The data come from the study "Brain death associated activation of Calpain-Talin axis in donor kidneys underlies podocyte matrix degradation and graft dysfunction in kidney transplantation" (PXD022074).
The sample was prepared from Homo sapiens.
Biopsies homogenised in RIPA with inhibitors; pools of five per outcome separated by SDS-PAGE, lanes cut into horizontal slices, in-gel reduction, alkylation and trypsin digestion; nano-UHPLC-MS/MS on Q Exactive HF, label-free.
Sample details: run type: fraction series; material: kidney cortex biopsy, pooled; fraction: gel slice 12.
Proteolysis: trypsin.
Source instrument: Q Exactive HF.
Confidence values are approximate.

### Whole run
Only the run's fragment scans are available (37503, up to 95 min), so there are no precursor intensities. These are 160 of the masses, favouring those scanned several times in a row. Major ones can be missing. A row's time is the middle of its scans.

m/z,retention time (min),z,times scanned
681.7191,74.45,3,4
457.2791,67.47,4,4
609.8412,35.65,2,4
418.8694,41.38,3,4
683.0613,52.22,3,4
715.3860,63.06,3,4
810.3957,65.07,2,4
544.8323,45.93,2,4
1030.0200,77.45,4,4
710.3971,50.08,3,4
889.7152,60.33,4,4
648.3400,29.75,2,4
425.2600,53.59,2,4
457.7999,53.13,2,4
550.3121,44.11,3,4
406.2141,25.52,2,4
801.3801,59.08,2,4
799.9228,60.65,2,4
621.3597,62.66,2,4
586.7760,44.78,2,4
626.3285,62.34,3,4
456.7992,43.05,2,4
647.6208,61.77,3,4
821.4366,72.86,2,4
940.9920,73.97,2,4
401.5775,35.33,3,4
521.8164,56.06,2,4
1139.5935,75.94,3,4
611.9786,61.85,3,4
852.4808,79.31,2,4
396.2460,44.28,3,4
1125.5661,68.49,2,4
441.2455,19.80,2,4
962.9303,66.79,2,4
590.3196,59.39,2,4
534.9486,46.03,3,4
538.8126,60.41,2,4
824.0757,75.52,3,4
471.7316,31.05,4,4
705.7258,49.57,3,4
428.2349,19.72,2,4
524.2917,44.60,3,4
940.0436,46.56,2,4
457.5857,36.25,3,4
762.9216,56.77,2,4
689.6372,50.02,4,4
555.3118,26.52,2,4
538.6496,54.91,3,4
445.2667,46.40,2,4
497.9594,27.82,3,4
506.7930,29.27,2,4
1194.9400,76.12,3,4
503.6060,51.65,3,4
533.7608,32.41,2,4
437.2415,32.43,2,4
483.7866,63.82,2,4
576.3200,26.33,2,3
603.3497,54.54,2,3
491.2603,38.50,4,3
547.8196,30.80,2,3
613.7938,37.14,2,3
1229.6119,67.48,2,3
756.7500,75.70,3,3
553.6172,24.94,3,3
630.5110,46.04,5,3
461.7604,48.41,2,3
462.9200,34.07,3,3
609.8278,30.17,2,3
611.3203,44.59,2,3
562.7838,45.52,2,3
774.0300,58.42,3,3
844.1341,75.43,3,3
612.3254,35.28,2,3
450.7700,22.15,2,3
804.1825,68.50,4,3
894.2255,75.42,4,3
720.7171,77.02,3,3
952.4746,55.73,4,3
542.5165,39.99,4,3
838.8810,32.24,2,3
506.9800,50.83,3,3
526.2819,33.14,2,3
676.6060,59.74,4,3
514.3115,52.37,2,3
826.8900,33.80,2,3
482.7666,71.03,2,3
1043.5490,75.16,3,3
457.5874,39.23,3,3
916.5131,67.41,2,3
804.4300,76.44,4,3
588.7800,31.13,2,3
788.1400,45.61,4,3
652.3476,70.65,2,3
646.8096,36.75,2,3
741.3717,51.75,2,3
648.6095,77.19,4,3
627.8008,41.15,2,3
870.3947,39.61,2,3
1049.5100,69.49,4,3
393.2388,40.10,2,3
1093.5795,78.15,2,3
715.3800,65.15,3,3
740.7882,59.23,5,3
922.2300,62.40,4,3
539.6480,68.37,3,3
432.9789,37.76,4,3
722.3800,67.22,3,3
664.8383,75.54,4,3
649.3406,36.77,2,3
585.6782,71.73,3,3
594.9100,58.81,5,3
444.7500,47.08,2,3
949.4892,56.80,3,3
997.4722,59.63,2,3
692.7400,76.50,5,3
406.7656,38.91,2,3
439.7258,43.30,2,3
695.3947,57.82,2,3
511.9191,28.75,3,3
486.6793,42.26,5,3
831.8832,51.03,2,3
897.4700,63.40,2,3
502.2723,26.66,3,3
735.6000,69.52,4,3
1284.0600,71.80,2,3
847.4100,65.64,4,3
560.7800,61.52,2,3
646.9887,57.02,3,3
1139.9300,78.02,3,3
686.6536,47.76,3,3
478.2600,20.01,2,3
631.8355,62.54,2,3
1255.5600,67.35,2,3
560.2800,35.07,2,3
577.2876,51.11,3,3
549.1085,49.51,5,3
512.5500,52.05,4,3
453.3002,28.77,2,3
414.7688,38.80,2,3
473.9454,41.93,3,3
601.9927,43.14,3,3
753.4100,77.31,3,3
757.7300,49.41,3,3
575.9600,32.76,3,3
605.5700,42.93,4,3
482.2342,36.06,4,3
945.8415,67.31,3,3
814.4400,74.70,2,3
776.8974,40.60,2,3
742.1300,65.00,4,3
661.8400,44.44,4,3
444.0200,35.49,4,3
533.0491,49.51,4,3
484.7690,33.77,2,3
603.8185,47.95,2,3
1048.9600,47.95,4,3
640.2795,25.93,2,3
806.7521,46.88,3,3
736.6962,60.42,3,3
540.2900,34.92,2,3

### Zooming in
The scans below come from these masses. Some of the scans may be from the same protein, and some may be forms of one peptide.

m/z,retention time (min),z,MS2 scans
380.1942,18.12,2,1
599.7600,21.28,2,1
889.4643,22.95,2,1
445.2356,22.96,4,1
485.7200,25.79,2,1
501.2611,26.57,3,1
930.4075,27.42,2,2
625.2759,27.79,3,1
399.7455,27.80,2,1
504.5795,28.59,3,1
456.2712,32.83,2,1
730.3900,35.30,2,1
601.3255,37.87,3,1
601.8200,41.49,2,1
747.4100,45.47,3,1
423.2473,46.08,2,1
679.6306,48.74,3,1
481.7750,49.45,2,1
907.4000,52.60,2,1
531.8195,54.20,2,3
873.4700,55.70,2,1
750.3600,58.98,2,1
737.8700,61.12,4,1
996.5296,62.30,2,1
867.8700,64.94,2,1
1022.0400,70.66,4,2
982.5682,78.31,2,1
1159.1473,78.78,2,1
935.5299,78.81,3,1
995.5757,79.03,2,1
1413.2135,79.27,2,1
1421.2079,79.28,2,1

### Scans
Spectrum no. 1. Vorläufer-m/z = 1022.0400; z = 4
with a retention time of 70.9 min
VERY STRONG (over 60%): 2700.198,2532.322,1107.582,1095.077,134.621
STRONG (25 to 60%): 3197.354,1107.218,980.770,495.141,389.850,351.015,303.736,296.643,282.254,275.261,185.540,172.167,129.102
Leading candidate: unidentified

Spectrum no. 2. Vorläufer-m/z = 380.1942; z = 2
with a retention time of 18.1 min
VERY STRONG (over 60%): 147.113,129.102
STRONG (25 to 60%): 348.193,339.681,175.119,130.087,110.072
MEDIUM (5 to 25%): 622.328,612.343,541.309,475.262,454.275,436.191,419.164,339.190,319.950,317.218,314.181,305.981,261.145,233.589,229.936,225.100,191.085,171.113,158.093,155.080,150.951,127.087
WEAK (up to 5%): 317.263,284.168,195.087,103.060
Leading candidate: M[Oxidation]ASHGIK
P(correct): 99%
Could also be: -
Protein: Carboxypeptidase Q (CPQ, Q9Y646)
Matched peaks: y1+ (147.113); y3+ (317.218); y4+ (454.275); y5+ (541.309); y6+ (612.343); y1-H2O+ (129.102); y1-NH3+ (130.087); b2-CH4SO+ (155.080); b5-CH4SO+ (436.191); a2+ (191.085); precursor-CH4SO++ (348.193); imm. H (110.072)

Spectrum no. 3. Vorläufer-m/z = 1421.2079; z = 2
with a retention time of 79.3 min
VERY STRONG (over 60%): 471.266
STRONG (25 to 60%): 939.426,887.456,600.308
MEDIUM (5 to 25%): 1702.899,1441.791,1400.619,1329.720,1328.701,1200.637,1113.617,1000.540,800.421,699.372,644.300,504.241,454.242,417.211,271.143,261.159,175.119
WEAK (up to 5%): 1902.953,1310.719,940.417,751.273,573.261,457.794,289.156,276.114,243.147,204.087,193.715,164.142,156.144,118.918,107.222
Leading candidate: [Acetyl]-VFQSSANYAENFIQSIISTVEPAQR
P(correct): 90%
Could also be: -
Protein: Phosphoglucomutase-1 (PGM1, P36871)
Matched peaks: y1+ (175.119); y4+ (471.266); y5+ (600.308); y6+ (699.372); y7+ (800.421); y8+ (887.456); y9+ (1000.540); y10+ (1113.617); y11+ (1200.637); y12+ (1328.701); y13+ (1441.791); y15+ (1702.899); b2+ (289.156); b3+ (417.211); b4+ (504.241); b8+ (939.426); b12+ (1400.619); y4-NH3+ (454.242); y12-H2O+ (1310.719); b2-H2O+ (271.143); b5-H2O+ (573.261); b6-H2O+ (644.300); a2+ (261.159)

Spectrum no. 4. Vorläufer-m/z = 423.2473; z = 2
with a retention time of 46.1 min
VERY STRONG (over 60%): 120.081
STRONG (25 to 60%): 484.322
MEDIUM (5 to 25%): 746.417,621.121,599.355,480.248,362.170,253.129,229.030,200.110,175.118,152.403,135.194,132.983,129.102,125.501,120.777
Leading candidate: VFDVPIR
P(correct): 98%
Could also be: -
Protein: F-box only protein 3 (FBXO3, Q9UK99)
Matched peaks: y1+ (175.118); y4+ (484.322); y5+ (599.355); y6+ (746.417); b3+ (362.170); imm. F (120.081)

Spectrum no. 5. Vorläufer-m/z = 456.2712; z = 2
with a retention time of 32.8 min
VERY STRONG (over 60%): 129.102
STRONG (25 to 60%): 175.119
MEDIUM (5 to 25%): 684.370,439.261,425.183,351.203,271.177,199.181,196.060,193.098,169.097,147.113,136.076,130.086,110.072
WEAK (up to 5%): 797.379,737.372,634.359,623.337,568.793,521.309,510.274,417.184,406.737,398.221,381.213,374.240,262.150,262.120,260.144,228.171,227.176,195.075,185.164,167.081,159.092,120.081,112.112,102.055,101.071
Leading candidate: VKYFNIK
P(correct): 99%
Could also be: -
Protein: Thioredoxin reductase 2, mitochondrial (TXNRD2, Q9NNW7)
Matched peaks: y1+ (147.113); y3+ (374.240); y4+ (521.309); y5+ (684.370); y6++ (406.737); b2+ (228.171); y1-H2O+ (129.102); y1-NH3+ (130.086); y6-NH3++ (398.221); internal-YFN (425.183); imm. F (120.081); imm. Y (136.076)

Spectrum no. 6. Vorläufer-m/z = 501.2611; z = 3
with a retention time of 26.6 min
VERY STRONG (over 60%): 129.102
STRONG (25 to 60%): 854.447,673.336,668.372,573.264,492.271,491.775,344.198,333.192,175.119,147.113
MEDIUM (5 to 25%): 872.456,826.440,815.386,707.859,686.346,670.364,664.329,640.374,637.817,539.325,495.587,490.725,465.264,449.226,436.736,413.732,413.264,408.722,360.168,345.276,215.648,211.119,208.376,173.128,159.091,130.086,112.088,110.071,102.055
Leading candidate: ARESELEQEVRR
P(correct): 99%
Could also be: -
Protein: Rab11 family-interacting protein 3 (RAB11FIP3, O75154)
Matched peaks: y1+ (175.119); y3++ (215.648); y5++ (344.198); y6++ (408.722); y7++ (465.264); y10++ (637.817); b5+ (573.264); b6+ (686.346); b7+ (815.386); b11++ (664.329); y3-NH3+ (413.264); y5-NH3+ (670.364); b2-NH3+ (211.119); precursor-NH3+++ (495.587); imm. E (102.055); imm. R-NH3 (112.088)

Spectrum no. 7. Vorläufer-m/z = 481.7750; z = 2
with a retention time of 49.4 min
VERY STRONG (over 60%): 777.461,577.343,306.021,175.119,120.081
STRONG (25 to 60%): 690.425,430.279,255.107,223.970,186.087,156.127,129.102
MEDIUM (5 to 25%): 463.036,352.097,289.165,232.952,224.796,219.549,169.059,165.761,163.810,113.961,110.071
Leading candidate: GQSLFAALR
P(correct): 99%
Could also be: -
Protein: FERM domain-containing protein 8 (FRMD8, Q9BZ67)
Matched peaks: y1+ (175.119); y4+ (430.279); y5+ (577.343); y6+ (690.425); y7+ (777.461); b2+ (186.087); b2-NH3+ (169.059); b3-H2O+ (255.107); imm. F (120.081)

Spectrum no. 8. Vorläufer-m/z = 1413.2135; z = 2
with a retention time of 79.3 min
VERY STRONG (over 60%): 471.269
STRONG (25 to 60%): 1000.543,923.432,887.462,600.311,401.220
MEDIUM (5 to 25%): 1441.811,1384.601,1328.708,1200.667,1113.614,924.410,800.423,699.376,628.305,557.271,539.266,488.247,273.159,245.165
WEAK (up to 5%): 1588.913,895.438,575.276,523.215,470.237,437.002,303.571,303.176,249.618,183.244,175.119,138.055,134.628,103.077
Relative to scan 3, the neutral mass is about 15.99 Da lighter. Recurring here: that scan's y5+, y6+, y7+, y8+, y9+, y10+, y12+ and y13+. Shifted by that mass: that scan's b2+ to 273.159, b3+ to 401.220, b4+ to 488.247, b8+ to 923.432, b12+ to 1384.601.
Leading candidate: [Delta:H(2)C(2)]-VFQSSANYAENFIQSIISTVEPAQR
P(correct): 90%
Could also be: -
Protein: Phosphoglucomutase-1 (PGM1, P36871)
Matched peaks: y1+ (175.119); y2+ (303.176); y4+ (471.269); y5+ (600.311); y6+ (699.376); y7+ (800.423); y8+ (887.462); y9+ (1000.543); y10+ (1113.614); y11+ (1200.667); y12+ (1328.708); y13+ (1441.811); b2+ (273.159); b3+ (401.220); b4+ (488.247); b5+ (575.276); b8+ (923.432); b12+ (1384.601); b4-H2O+ (470.237); b5-H2O+ (557.271); b6-H2O+ (628.305); a2+ (245.165)

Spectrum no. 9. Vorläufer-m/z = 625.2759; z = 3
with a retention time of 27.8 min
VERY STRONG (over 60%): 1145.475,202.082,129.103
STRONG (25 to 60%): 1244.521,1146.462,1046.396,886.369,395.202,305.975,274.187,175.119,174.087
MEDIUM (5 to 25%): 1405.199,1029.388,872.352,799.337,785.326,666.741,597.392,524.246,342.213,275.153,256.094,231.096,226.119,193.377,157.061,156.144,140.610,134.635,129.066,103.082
Leading candidate: NSADNKVVC[Carbamidomethyl]SC[Propionamide]TEGYR
P(correct): 75%
Could also be: anything else (prob. 25%)
Protein: Coagulation factor IX (F9, P00740), if the peptide is right
Matched peaks: y1+ (175.119); y3+ (395.202); y4+ (524.246); y6+ (799.337); y7+ (886.369); y8+ (1046.396); y9+ (1145.475); y10+ (1244.521); b2+ (202.082); y8-NH3+ (1029.388); b3-NH3+ (256.094); a2+ (174.087); internal-TE (231.096); internal-NKV (342.213)

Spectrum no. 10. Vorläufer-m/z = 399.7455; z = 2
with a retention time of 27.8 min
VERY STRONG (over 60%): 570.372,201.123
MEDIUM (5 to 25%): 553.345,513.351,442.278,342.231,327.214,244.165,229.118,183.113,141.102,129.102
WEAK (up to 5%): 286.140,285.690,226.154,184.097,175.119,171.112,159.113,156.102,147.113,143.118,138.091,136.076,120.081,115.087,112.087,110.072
Leading candidate: DLGLRPK
P(correct): 99%
Could also be: -
Protein: Carboxypeptidase Q (CPQ, Q9Y646)
Matched peaks: y1+ (147.113); y2+ (244.165); y4+ (513.351); y5+ (570.372); y5++ (285.690); y6++ (342.231); b2+ (229.118); b3+ (286.140); y1-H2O+ (129.102); y2-H2O+ (226.154); y5-NH3+ (553.345); a2+ (201.123); internal-LG-CO (143.118); internal-LG (171.112); internal-GLR (327.214); imm. R-NH3 (112.087)

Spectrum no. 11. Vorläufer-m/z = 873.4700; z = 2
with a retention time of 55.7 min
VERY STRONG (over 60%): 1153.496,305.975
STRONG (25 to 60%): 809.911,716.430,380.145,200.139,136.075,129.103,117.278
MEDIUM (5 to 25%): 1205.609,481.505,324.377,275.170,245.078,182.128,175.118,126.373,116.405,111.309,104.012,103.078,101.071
Leading candidate: no peptide assigned

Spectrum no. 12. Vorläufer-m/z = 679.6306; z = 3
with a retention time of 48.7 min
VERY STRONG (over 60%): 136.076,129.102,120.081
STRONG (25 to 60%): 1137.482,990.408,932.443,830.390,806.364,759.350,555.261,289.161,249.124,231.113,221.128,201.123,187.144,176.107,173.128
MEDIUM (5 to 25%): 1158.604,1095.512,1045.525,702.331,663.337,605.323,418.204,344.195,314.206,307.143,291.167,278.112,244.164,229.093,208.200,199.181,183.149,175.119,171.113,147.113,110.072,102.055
Leading candidate: FTIYNNM[Oxidation]FC[Carbamidomethyl]AGFHEGGR
P(correct): 99%
Could also be: -
Protein: Coagulation factor IX (F9, P00740)
Matched peaks: y1+ (175.119); y3+ (289.161); y4+ (418.204); y5+ (555.261); y6+ (702.331); y7+ (759.350); y8+ (830.390); y9+ (990.408); y10+ (1137.482); b2+ (249.124); b2-H2O+ (231.113); b3-H2O+ (344.195); a2+ (221.128); internal-NN (229.093); internal-YN (278.112); imm. E (102.055); imm. H (110.072); imm. F (120.081); imm. Y (136.076)

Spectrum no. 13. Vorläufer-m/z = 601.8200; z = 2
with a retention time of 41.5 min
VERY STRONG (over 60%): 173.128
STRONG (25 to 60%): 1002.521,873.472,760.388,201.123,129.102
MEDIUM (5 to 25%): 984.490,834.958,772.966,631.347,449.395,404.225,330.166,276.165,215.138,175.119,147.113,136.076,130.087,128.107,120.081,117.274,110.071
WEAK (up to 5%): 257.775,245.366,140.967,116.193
Leading candidate: SIEIENLQTR
P(correct): 99%
Could also be: -
Protein: Rab11 family-interacting protein 3 (RAB11FIP3, O75154)
Matched peaks: y1+ (175.119); y2+ (276.165); y3+ (404.225); y5+ (631.347); y6+ (760.388); y7+ (873.472); y8+ (1002.521); b2+ (201.123); b3+ (330.166); a2+ (173.128)

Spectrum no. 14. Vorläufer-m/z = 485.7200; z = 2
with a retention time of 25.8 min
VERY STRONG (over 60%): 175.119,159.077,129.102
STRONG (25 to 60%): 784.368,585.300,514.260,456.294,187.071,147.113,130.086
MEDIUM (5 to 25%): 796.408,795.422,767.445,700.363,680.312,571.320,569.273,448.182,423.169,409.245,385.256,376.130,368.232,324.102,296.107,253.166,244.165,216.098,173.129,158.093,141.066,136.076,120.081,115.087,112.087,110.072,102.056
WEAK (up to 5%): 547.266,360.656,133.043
Leading candidate: DASQC[Carbamidomethyl]YVK
P(correct): 99%
Could also be: -
Protein: Thioredoxin reductase 2, mitochondrial (TXNRD2, Q9NNW7)
Matched peaks: y1+ (147.113); y3+ (409.245); y4+ (569.273); y6+ (784.368); b2+ (187.071); y1-H2O+ (129.102); y1-NH3+ (130.086); y5-NH3+ (680.312); a2+ (159.077); internal-SQC[Carbamidomethyl] (376.130); internal-C[Carbamidomethyl]YV (423.169); imm. C(cam) (133.043); imm. Y (136.076)

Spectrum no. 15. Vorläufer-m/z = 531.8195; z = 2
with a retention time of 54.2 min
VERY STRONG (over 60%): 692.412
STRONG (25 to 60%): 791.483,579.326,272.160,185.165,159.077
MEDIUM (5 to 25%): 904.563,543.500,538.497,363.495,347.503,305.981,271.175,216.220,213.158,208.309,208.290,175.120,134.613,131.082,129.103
Leading candidate: SALVLQYLR
P(correct): 99%
Could also be: -
Protein: Coagulation factor IX (F9, P00740)
Matched peaks: y1+ (175.120); y4+ (579.326); y5+ (692.412); y6+ (791.483); y7+ (904.563); b2+ (159.077); b3+ (272.160); y2-NH3+ (271.175); a2+ (131.082); internal-LV-CO (185.165); internal-LV (213.158)

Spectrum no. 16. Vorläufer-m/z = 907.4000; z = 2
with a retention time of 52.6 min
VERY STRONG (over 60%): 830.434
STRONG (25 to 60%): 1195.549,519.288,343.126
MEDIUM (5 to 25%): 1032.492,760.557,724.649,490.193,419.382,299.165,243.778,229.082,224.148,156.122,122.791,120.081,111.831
Leading candidate: [Acetyl]-ADNFEYSDPVDGSISR
P(correct): 40%
Could also be: anything else (prob. 60%)
Protein: Phosphoglucomutase-1 (PGM1, P36871), if the peptide is right
Matched peaks: y5+ (519.288); y8+ (830.434); y10+ (1032.492); y11+ (1195.549); b2+ (229.082); b3+ (343.126); b4+ (490.193); imm. F (120.081)

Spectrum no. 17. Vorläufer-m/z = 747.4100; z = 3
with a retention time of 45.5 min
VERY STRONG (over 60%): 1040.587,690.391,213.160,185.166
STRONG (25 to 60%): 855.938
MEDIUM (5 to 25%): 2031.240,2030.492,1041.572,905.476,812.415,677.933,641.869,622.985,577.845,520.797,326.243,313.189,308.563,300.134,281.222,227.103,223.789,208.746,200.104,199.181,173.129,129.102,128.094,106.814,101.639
Leading candidate: VLAETPDSFEKHIRSILQR via the M+1 peak
P(correct): 30%
Could also be: anything else (prob. 70%)
Protein: Nuclear pore complex protein Nup88 (NUP88, Q99567), if the peptide is right
Matched peaks: b2+ (213.160); b14++ (812.415); b15++ (855.938); y15-NH3++ (905.476); a2+ (185.166)

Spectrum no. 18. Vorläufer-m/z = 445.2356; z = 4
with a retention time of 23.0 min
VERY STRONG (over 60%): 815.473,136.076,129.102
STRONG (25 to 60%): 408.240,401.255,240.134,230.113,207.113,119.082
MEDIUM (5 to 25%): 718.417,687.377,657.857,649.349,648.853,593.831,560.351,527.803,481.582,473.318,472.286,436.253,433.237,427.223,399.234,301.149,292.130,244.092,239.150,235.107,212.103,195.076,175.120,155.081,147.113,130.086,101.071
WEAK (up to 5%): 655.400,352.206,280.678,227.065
Leading candidate: TQAYQDQKPGTSGLRK
P(correct): 99%
Could also be: -
Protein: Phosphoglucomutase-1 (PGM1, P36871)
Matched peaks: y1+ (147.113); y4+ (473.318); y5+ (560.351); y5++ (280.678); y7+ (718.417); y8+ (815.473); y8++ (408.240); y9++ (472.286); y11++ (593.831); y12++ (657.857); b2+ (230.113); b3+ (301.149); y1-H2O+ (129.102); y1-NH3+ (130.086); y8-H2O++ (399.234); y10-NH3++ (527.803); y12-H2O++ (648.853); y12-NH3++ (649.349); b2-H2O+ (212.103); internal-PG (155.081); internal-AY-CO (207.113); internal-AY (235.107); internal-QD (244.092); internal-YQ (292.130); imm. Q (101.071); imm. Y (136.076)

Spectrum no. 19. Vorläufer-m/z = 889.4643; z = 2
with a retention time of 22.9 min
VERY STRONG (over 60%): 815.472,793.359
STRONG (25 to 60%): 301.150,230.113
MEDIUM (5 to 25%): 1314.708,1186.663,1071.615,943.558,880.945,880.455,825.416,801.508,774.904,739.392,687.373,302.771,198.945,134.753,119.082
The same neutral mass as scan 18, in a different charge state and at about the same time. Recurring here: that scan's b2+, b3+ and y8+.
Leading candidate: TQAYQDQKPGTSGLRK
P(correct): 90%
Could also be: -
Protein: Phosphoglucomutase-1 (PGM1, P36871)
Matched peaks: y8+ (815.472); y9+ (943.558); y10+ (1071.615); y11+ (1186.663); y12+ (1314.708); y13++ (739.392); y14++ (774.904); b2+ (230.113); b3+ (301.150); precursor-H2O++ (880.455); precursor-NH3++ (880.945)

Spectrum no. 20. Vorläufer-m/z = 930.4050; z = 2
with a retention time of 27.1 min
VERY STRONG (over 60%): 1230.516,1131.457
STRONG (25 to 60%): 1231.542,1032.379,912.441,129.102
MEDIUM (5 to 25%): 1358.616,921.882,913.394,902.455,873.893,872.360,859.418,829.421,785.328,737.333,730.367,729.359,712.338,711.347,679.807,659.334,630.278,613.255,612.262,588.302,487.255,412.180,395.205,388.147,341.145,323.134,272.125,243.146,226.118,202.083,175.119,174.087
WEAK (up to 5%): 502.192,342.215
Leading candidate: NSADNKVVC[Carbamidomethyl]SC[Carbamidomethyl]TEGYR
P(correct): 99%
Could also be: -
Protein: Coagulation factor IX (F9, P00740)
Matched peaks: y1+ (175.119); y3+ (395.205); y6+ (785.328); y7+ (872.360); y8+ (1032.379); y9+ (1131.457); y10+ (1230.516); y11+ (1358.616); y11++ (679.807); b2+ (202.083); b4+ (388.147); b5+ (502.192); b6+ (630.278); b7+ (729.359); b6-H2O+ (612.262); b6-NH3+ (613.255); b7-H2O+ (711.347); b7-NH3+ (712.338); a2+ (174.087); precursor-NH3++ (921.882); internal-NK (243.146); internal-NKV (342.215)

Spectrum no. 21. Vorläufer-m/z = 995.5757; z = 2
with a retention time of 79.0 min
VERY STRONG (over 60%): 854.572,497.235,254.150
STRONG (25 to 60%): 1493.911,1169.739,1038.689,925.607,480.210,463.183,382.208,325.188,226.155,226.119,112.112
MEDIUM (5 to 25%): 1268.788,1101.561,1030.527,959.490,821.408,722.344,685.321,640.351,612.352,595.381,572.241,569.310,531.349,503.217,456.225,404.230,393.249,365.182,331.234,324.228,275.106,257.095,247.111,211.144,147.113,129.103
Leading candidate: [Delta:H(2)C(2)]-INQDPQVMLAPLISIALK
P(correct): 80%
Could also be: anything else (prob. 20%)
Protein: Phosphoglucomutase-1 (PGM1, P36871), if the peptide is right
Matched peaks: y1+ (147.113); y3+ (331.234); y5+ (531.349); y8+ (854.572); y9+ (925.607); y10+ (1038.689); y11+ (1169.739); y12+ (1268.788); y14+ (1493.911); b2+ (254.150); b3+ (382.208); b4+ (497.235); b6+ (722.344); b7+ (821.408); y1-H2O+ (129.103); b3-NH3+ (365.182); b4-NH3+ (480.210); a1+ (112.112); a2+ (226.155); internal-PL (211.144); internal-PQ (226.119); internal-PLI (324.228); internal-PQV (325.188); internal-PQVM (456.225); internal-PQVML (569.310); internal-PLISIA (595.381); internal-PQVMLA (640.351)

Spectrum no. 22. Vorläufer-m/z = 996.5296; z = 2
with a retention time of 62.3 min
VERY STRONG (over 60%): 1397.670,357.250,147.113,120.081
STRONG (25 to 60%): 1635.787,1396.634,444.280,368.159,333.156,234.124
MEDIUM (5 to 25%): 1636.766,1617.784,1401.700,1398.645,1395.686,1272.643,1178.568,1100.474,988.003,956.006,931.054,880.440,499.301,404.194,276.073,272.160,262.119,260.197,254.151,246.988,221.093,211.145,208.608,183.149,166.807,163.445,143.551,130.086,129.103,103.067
Leading candidate: NFAALEVLREEEFSPLK
P(correct): 99%
Could also be: -
Protein: UDP-N-acetylhexosamine pyrophosphorylase-like protein 1 (UAP1L1, Q3KQV9)
Matched peaks: y1+ (147.113); y2+ (260.197); y3+ (357.250); y4+ (444.280); b2+ (262.119); b3+ (333.156); b4+ (404.194); b12+ (1401.700); b14+ (1635.787); y1-H2O+ (129.103); y1-NH3+ (130.086); b14-H2O+ (1617.784); a2+ (234.124); precursor-NH3++ (988.003); internal-PL-CO (183.149); internal-PL (211.145); imm. F (120.081)

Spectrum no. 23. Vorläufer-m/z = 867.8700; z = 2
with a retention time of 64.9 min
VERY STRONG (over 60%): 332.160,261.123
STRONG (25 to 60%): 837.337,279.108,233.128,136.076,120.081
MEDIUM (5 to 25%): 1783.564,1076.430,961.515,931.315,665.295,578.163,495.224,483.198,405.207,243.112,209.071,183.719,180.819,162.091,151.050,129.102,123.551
Leading candidate: unidentified

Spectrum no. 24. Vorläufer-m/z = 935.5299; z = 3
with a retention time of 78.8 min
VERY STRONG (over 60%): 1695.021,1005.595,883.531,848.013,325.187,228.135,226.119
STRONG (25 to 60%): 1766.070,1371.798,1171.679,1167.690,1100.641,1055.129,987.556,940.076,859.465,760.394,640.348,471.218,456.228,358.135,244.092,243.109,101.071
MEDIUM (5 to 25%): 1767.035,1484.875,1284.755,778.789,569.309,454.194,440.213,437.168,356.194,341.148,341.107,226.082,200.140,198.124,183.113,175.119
Leading candidate: INQDPQVMLAPLISIALKVSQLQER
P(correct): 99%
Could also be: -
Protein: Phosphoglucomutase-1 (PGM1, P36871)
Matched peaks: y1+ (175.119); y6+ (760.394); y7+ (859.465); y8+ (987.556); y9+ (1100.641); y10+ (1171.679); y11+ (1284.755); y12+ (1371.798); y13+ (1484.875); y15+ (1695.021); y15++ (848.013); y16+ (1766.070); y16++ (883.531); y17++ (940.076); y18++ (1005.595); y19++ (1055.129); y21++ (1167.690); b2+ (228.135); b3+ (356.194); b4+ (471.218); b4-NH3+ (454.194); a2+ (200.140); internal-PQ-CO (198.124); internal-PQ (226.119); internal-NQ (243.109); internal-QD (244.092); internal-PQV (325.187); internal-QDP (341.148); internal-NQD (358.135); internal-DPQV (440.213); internal-PQVM (456.228); internal-PQVML (569.309); internal-PQVMLA (640.348); imm. Q (101.071)

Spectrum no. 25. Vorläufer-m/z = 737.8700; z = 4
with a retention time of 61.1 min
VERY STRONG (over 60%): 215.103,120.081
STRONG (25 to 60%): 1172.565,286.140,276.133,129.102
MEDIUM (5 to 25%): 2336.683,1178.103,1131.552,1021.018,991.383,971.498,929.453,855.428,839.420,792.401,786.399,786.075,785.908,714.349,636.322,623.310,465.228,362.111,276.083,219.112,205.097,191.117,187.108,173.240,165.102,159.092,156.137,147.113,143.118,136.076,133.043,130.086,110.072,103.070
Leading candidate: VDAFC[Carbamidomethyl]GGSIVNEKWIVTAAHC[Carbamidomethyl]VETGVK via the M+1 peak
P(correct): 90%
Could also be: -
Protein: Coagulation factor IX (F9, P00740)
Matched peaks: y1+ (147.113); y7+ (792.401); y8+ (929.453); y8++ (465.228); y11+ (1172.565); y12++ (636.322); y14++ (785.908); y17++ (971.498); y18++ (1021.018); y22++ (1178.103); b2+ (215.103); b3+ (286.140); y1-H2O+ (129.102); y1-NH3+ (130.086); a2+ (187.108); internal-AF-CO (191.117); internal-AF (219.112); internal-C[Carbamidomethyl]GGS (362.111); imm. H (110.072); imm. F (120.081); imm. C(cam) (133.043); imm. W (159.092)

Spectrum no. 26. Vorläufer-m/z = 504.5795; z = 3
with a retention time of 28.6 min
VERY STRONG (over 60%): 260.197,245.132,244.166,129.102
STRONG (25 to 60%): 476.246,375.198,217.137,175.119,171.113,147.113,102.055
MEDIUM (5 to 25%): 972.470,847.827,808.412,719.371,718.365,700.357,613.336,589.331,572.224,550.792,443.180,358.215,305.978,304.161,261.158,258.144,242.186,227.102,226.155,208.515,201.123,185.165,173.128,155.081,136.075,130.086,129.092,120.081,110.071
Leading candidate: none found

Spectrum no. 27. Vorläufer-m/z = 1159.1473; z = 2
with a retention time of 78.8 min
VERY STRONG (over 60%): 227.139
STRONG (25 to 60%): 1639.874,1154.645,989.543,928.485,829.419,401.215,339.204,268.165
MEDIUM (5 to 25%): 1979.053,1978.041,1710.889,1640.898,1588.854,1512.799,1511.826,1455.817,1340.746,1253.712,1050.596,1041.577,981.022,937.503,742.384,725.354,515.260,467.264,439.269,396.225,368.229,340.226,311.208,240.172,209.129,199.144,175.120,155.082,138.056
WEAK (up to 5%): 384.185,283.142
Leading candidate: [Acetyl]-IAIPGLAGAGNSVLLVSNLNPER
P(correct): 85%
Could also be: anything else (prob. 15%)
Protein: Polypyrimidine tract-binding protein 1 (PTBP1, P26599)
Matched peaks: y1+ (175.120); y3+ (401.215); y4+ (515.260); y6+ (742.384); y7+ (829.419); y8+ (928.485); y9+ (1041.577); y10+ (1154.645); y11+ (1253.712); y12+ (1340.746); y14+ (1511.826); y16+ (1639.874); y17+ (1710.889); y20+ (1978.041); y20++ (989.543); b2+ (227.139); b3+ (340.226); y3-NH3+ (384.185); y6-NH3+ (725.354); y20-NH3++ (981.022); b2-H2O+ (209.129); a2+ (199.144); internal-PG (155.082); internal-IPG (268.165); internal-AIPG (339.204); internal-PGLAG (396.225); internal-PGLAGA (467.264); y20+ isotope (1979.053)

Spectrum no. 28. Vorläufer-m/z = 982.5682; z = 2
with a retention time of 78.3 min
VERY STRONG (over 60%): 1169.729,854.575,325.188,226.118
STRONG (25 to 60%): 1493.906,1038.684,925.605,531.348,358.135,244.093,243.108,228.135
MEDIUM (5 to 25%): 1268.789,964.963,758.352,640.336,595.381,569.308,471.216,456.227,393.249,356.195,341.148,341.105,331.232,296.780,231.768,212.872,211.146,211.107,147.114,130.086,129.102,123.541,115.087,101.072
Compared with scan 24, this peptide measures about 840.45 Da lighter. Recurring here: that scan's b2+, b3+ and b4+. Shifted by that mass: that scan's y8+ to 147.114 (y1+ here), y10+ to 331.232 (y3+ here), y12+ to 531.348 (y5+ here), y15+ to 854.575 (y8+ here), y16+ to 925.605 (y9+ here).
Leading candidate: INQDPQVMLAPLISIALK
P(correct): 99%
Could also be: -
Protein: Phosphoglucomutase-1 (PGM1, P36871)
Matched peaks: y1+ (147.114); y3+ (331.232); y5+ (531.348); y8+ (854.575); y9+ (925.605); y10+ (1038.684); y11+ (1169.729); y12+ (1268.789); y14+ (1493.906); b2+ (228.135); b3+ (356.195); b4+ (471.216); y1-H2O+ (129.102); y1-NH3+ (130.086); b2-NH3+ (211.107); internal-PQ (226.118); internal-NQ (243.108); internal-QD (244.093); internal-PQV (325.188); internal-NQD (358.135); internal-PQVM (456.227); internal-PQVML (569.308); internal-PLISIA (595.381); imm. Q (101.072)

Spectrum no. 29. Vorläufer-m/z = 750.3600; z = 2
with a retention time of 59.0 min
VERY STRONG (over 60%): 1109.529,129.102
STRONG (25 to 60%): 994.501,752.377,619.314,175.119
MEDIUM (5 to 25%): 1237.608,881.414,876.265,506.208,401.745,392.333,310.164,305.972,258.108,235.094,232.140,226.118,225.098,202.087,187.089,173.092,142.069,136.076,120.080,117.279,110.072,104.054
Leading candidate: MMKDLEALMFDR
P(correct): 99%
Could also be: -
Protein: Phosphoglucomutase-1 (PGM1, P36871)
Matched peaks: y1+ (175.119); y6+ (752.377); y7+ (881.414); y8+ (994.501); y9+ (1109.529); y10+ (1237.608); y10++ (619.314); b4+ (506.208); a2+ (235.094); imm. M (104.054); imm. F (120.080)

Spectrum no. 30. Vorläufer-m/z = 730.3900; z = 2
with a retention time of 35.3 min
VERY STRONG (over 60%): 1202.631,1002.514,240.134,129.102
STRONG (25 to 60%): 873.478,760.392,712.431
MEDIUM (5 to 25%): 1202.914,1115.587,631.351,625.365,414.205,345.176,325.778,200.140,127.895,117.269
Relative to scan 13, this peptide measures about 257.14 Da heavier. The peaks in common include that scan's y5+, y6+, y7+ and y8+.
Leading candidate: EKSIEIENLQTR
P(correct): 99%
Could also be: -
Protein: Rab11 family-interacting protein 3 (RAB11FIP3, O75154)
Matched peaks: y5+ (631.351); y6+ (760.392); y7+ (873.478); y8+ (1002.514); y9+ (1115.587); y10+ (1202.631); b3+ (345.176); b2-H2O+ (240.134)

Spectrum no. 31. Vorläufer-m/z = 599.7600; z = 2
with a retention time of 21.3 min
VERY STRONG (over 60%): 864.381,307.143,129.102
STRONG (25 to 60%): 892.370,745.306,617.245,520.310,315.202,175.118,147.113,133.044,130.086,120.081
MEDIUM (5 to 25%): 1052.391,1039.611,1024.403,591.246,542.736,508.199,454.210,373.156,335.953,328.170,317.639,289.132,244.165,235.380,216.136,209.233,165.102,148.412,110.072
Leading candidate: NGRC[Carbamidomethyl]EQFC[Carbamidomethyl]K
P(correct): 99%
Could also be: -
Protein: Coagulation factor IX (F9, P00740)
Matched peaks: y1+ (147.113); y2+ (307.143); y3+ (454.210); y8++ (542.736); b3+ (328.170); b5+ (617.245); b6+ (745.306); b6++ (373.156); b7+ (892.370); b8+ (1052.391); y1-H2O+ (129.102); y1-NH3+ (130.086); y2-H2O+ (289.132); a7+ (864.381); a8+ (1024.403); precursor-NH3++ (591.246); imm. F (120.081); imm. C(cam) (133.044)

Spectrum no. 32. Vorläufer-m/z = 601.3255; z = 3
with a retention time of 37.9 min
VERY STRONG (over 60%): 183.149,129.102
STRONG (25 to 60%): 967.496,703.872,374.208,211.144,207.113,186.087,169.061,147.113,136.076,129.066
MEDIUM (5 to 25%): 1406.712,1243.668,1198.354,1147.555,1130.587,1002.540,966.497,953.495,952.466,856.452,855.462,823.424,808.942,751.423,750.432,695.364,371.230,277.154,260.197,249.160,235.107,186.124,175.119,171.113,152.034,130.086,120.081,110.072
Leading candidate: GQPIYIQFSNHKELK
P(correct): 99%
Could also be: -
Protein: Polypyrimidine tract-binding protein 1 (PTBP1, P26599)
Matched peaks: y1+ (147.113); y2+ (260.197); y7+ (855.462); y8+ (1002.540); y9+ (1130.587); y10+ (1243.668); y11++ (703.872); y13++ (808.942); b2+ (186.087); y1-H2O+ (129.102); y1-NH3+ (130.086); y3-H2O+ (371.230); y6-H2O+ (750.432); y11-NH3++ (695.364); b2-NH3+ (169.061); internal-PIY (374.208); imm. H (110.072); imm. F (120.081); imm. Y (136.076)

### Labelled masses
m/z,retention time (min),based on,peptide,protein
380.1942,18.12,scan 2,M[Oxidation]ASHGIK,CPQ
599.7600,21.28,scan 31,NGRC[Carbamidomethyl]EQFC[Carbamidomethyl]K,F9
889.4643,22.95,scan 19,TQAYQDQKPGTSGLRK,PGM1
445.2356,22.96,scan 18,TQAYQDQKPGTSGLRK,PGM1
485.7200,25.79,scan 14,DASQC[Carbamidomethyl]YVK,TXNRD2
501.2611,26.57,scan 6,ARESELEQEVRR,RAB11FIP3
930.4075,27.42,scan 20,NSADNKVVC[Carbamidomethyl]SC[Carbamidomethyl]TEGYR,F9
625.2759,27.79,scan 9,NSADNKVVC[Carbamidomethyl]SC[Propionamide]TEGYR (uncertain),"F9, if the peptide is right"
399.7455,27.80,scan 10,DLGLRPK,CPQ
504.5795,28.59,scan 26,unlabelled,-
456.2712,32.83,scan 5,VKYFNIK,TXNRD2
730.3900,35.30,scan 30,EKSIEIENLQTR,RAB11FIP3
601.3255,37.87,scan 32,GQPIYIQFSNHKELK,PTBP1
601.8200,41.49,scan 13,SIEIENLQTR,RAB11FIP3
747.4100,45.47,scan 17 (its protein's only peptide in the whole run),VLAETPDSFEKHIRSILQR via the M+1 peak (only a guess),"NUP88, if the peptide is right (rests on one peptide)"
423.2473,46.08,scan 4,VFDVPIR,FBXO3
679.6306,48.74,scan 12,FTIYNNM[Oxidation]FC[Carbamidomethyl]AGFHEGGR,F9
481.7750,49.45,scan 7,GQSLFAALR,FRMD8
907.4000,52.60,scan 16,[Acetyl]-ADNFEYSDPVDGSISR (only a guess),"PGM1, if the peptide is right"
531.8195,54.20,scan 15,SALVLQYLR,F9
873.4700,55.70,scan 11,unlabelled,-
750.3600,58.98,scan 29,MMKDLEALMFDR,PGM1
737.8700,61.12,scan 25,VDAFC[Carbamidomethyl]GGSIVNEKWIVTAAHC[Carbamidomethyl]VETGVK via the M+1 peak,F9
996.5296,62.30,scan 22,NFAALEVLREEEFSPLK,UAP1L1
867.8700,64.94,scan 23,unlabelled,-
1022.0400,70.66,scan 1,unlabelled,-
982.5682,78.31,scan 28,INQDPQVMLAPLISIALK,PGM1
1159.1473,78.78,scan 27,[Acetyl]-IAIPGLAGAGNSVLLVSNLNPER,PTBP1
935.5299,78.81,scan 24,INQDPQVMLAPLISIALKVSQLQER,PGM1
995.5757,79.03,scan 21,[Delta:H(2)C(2)]-INQDPQVMLAPLISIALK (uncertain),"PGM1, if the peptide is right"
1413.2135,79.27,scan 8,[Delta:H(2)C(2)]-VFQSSANYAENFIQSIISTVEPAQR,PGM1
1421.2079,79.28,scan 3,[Acetyl]-VFQSSANYAENFIQSIISTVEPAQR,PGM1

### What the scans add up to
- Scans 2 and 10: 2 peptides of Carboxypeptidase Q (CPQ, Q9Y646). These scans cover residues 245-251 and 319-325 of its 472 residues.
- Scans 3, 8, 18, 19, 24, 28 and 29: 5 peptides of Phosphoglucomutase-1 (PGM1, P36871). These scans cover residues 9-24, 28-52, 441-452 and 528-552 of its 562 residues. Scans 16 and 21 may belong here too.
- Scans 5 and 14: 2 peptides of Thioredoxin reductase 2, mitochondrial (TXNRD2, Q9NNW7). These scans cover residues 152-158 and 442-449 of its 524 residues.
- Scans 6, 13 and 30: 3 peptides of Rab11 family-interacting protein 3 (RAB11FIP3, O75154). These scans cover residues 536-547 and 658-669 of its 756 residues.
- Scans 12, 15, 20, 25 and 31: 5 peptides of Coagulation factor IX (F9, P00740). These scans cover residues 138-162, 248-274, 365-373 and 388-404 of its 461 residues. Scan 9 may belong here too.
- Scans 27 and 32: 2 peptides of Polypyrimidine tract-binding protein 1 (PTBP1, P26599). These scans cover residues 123-137 and 352-374 of its 557 residues.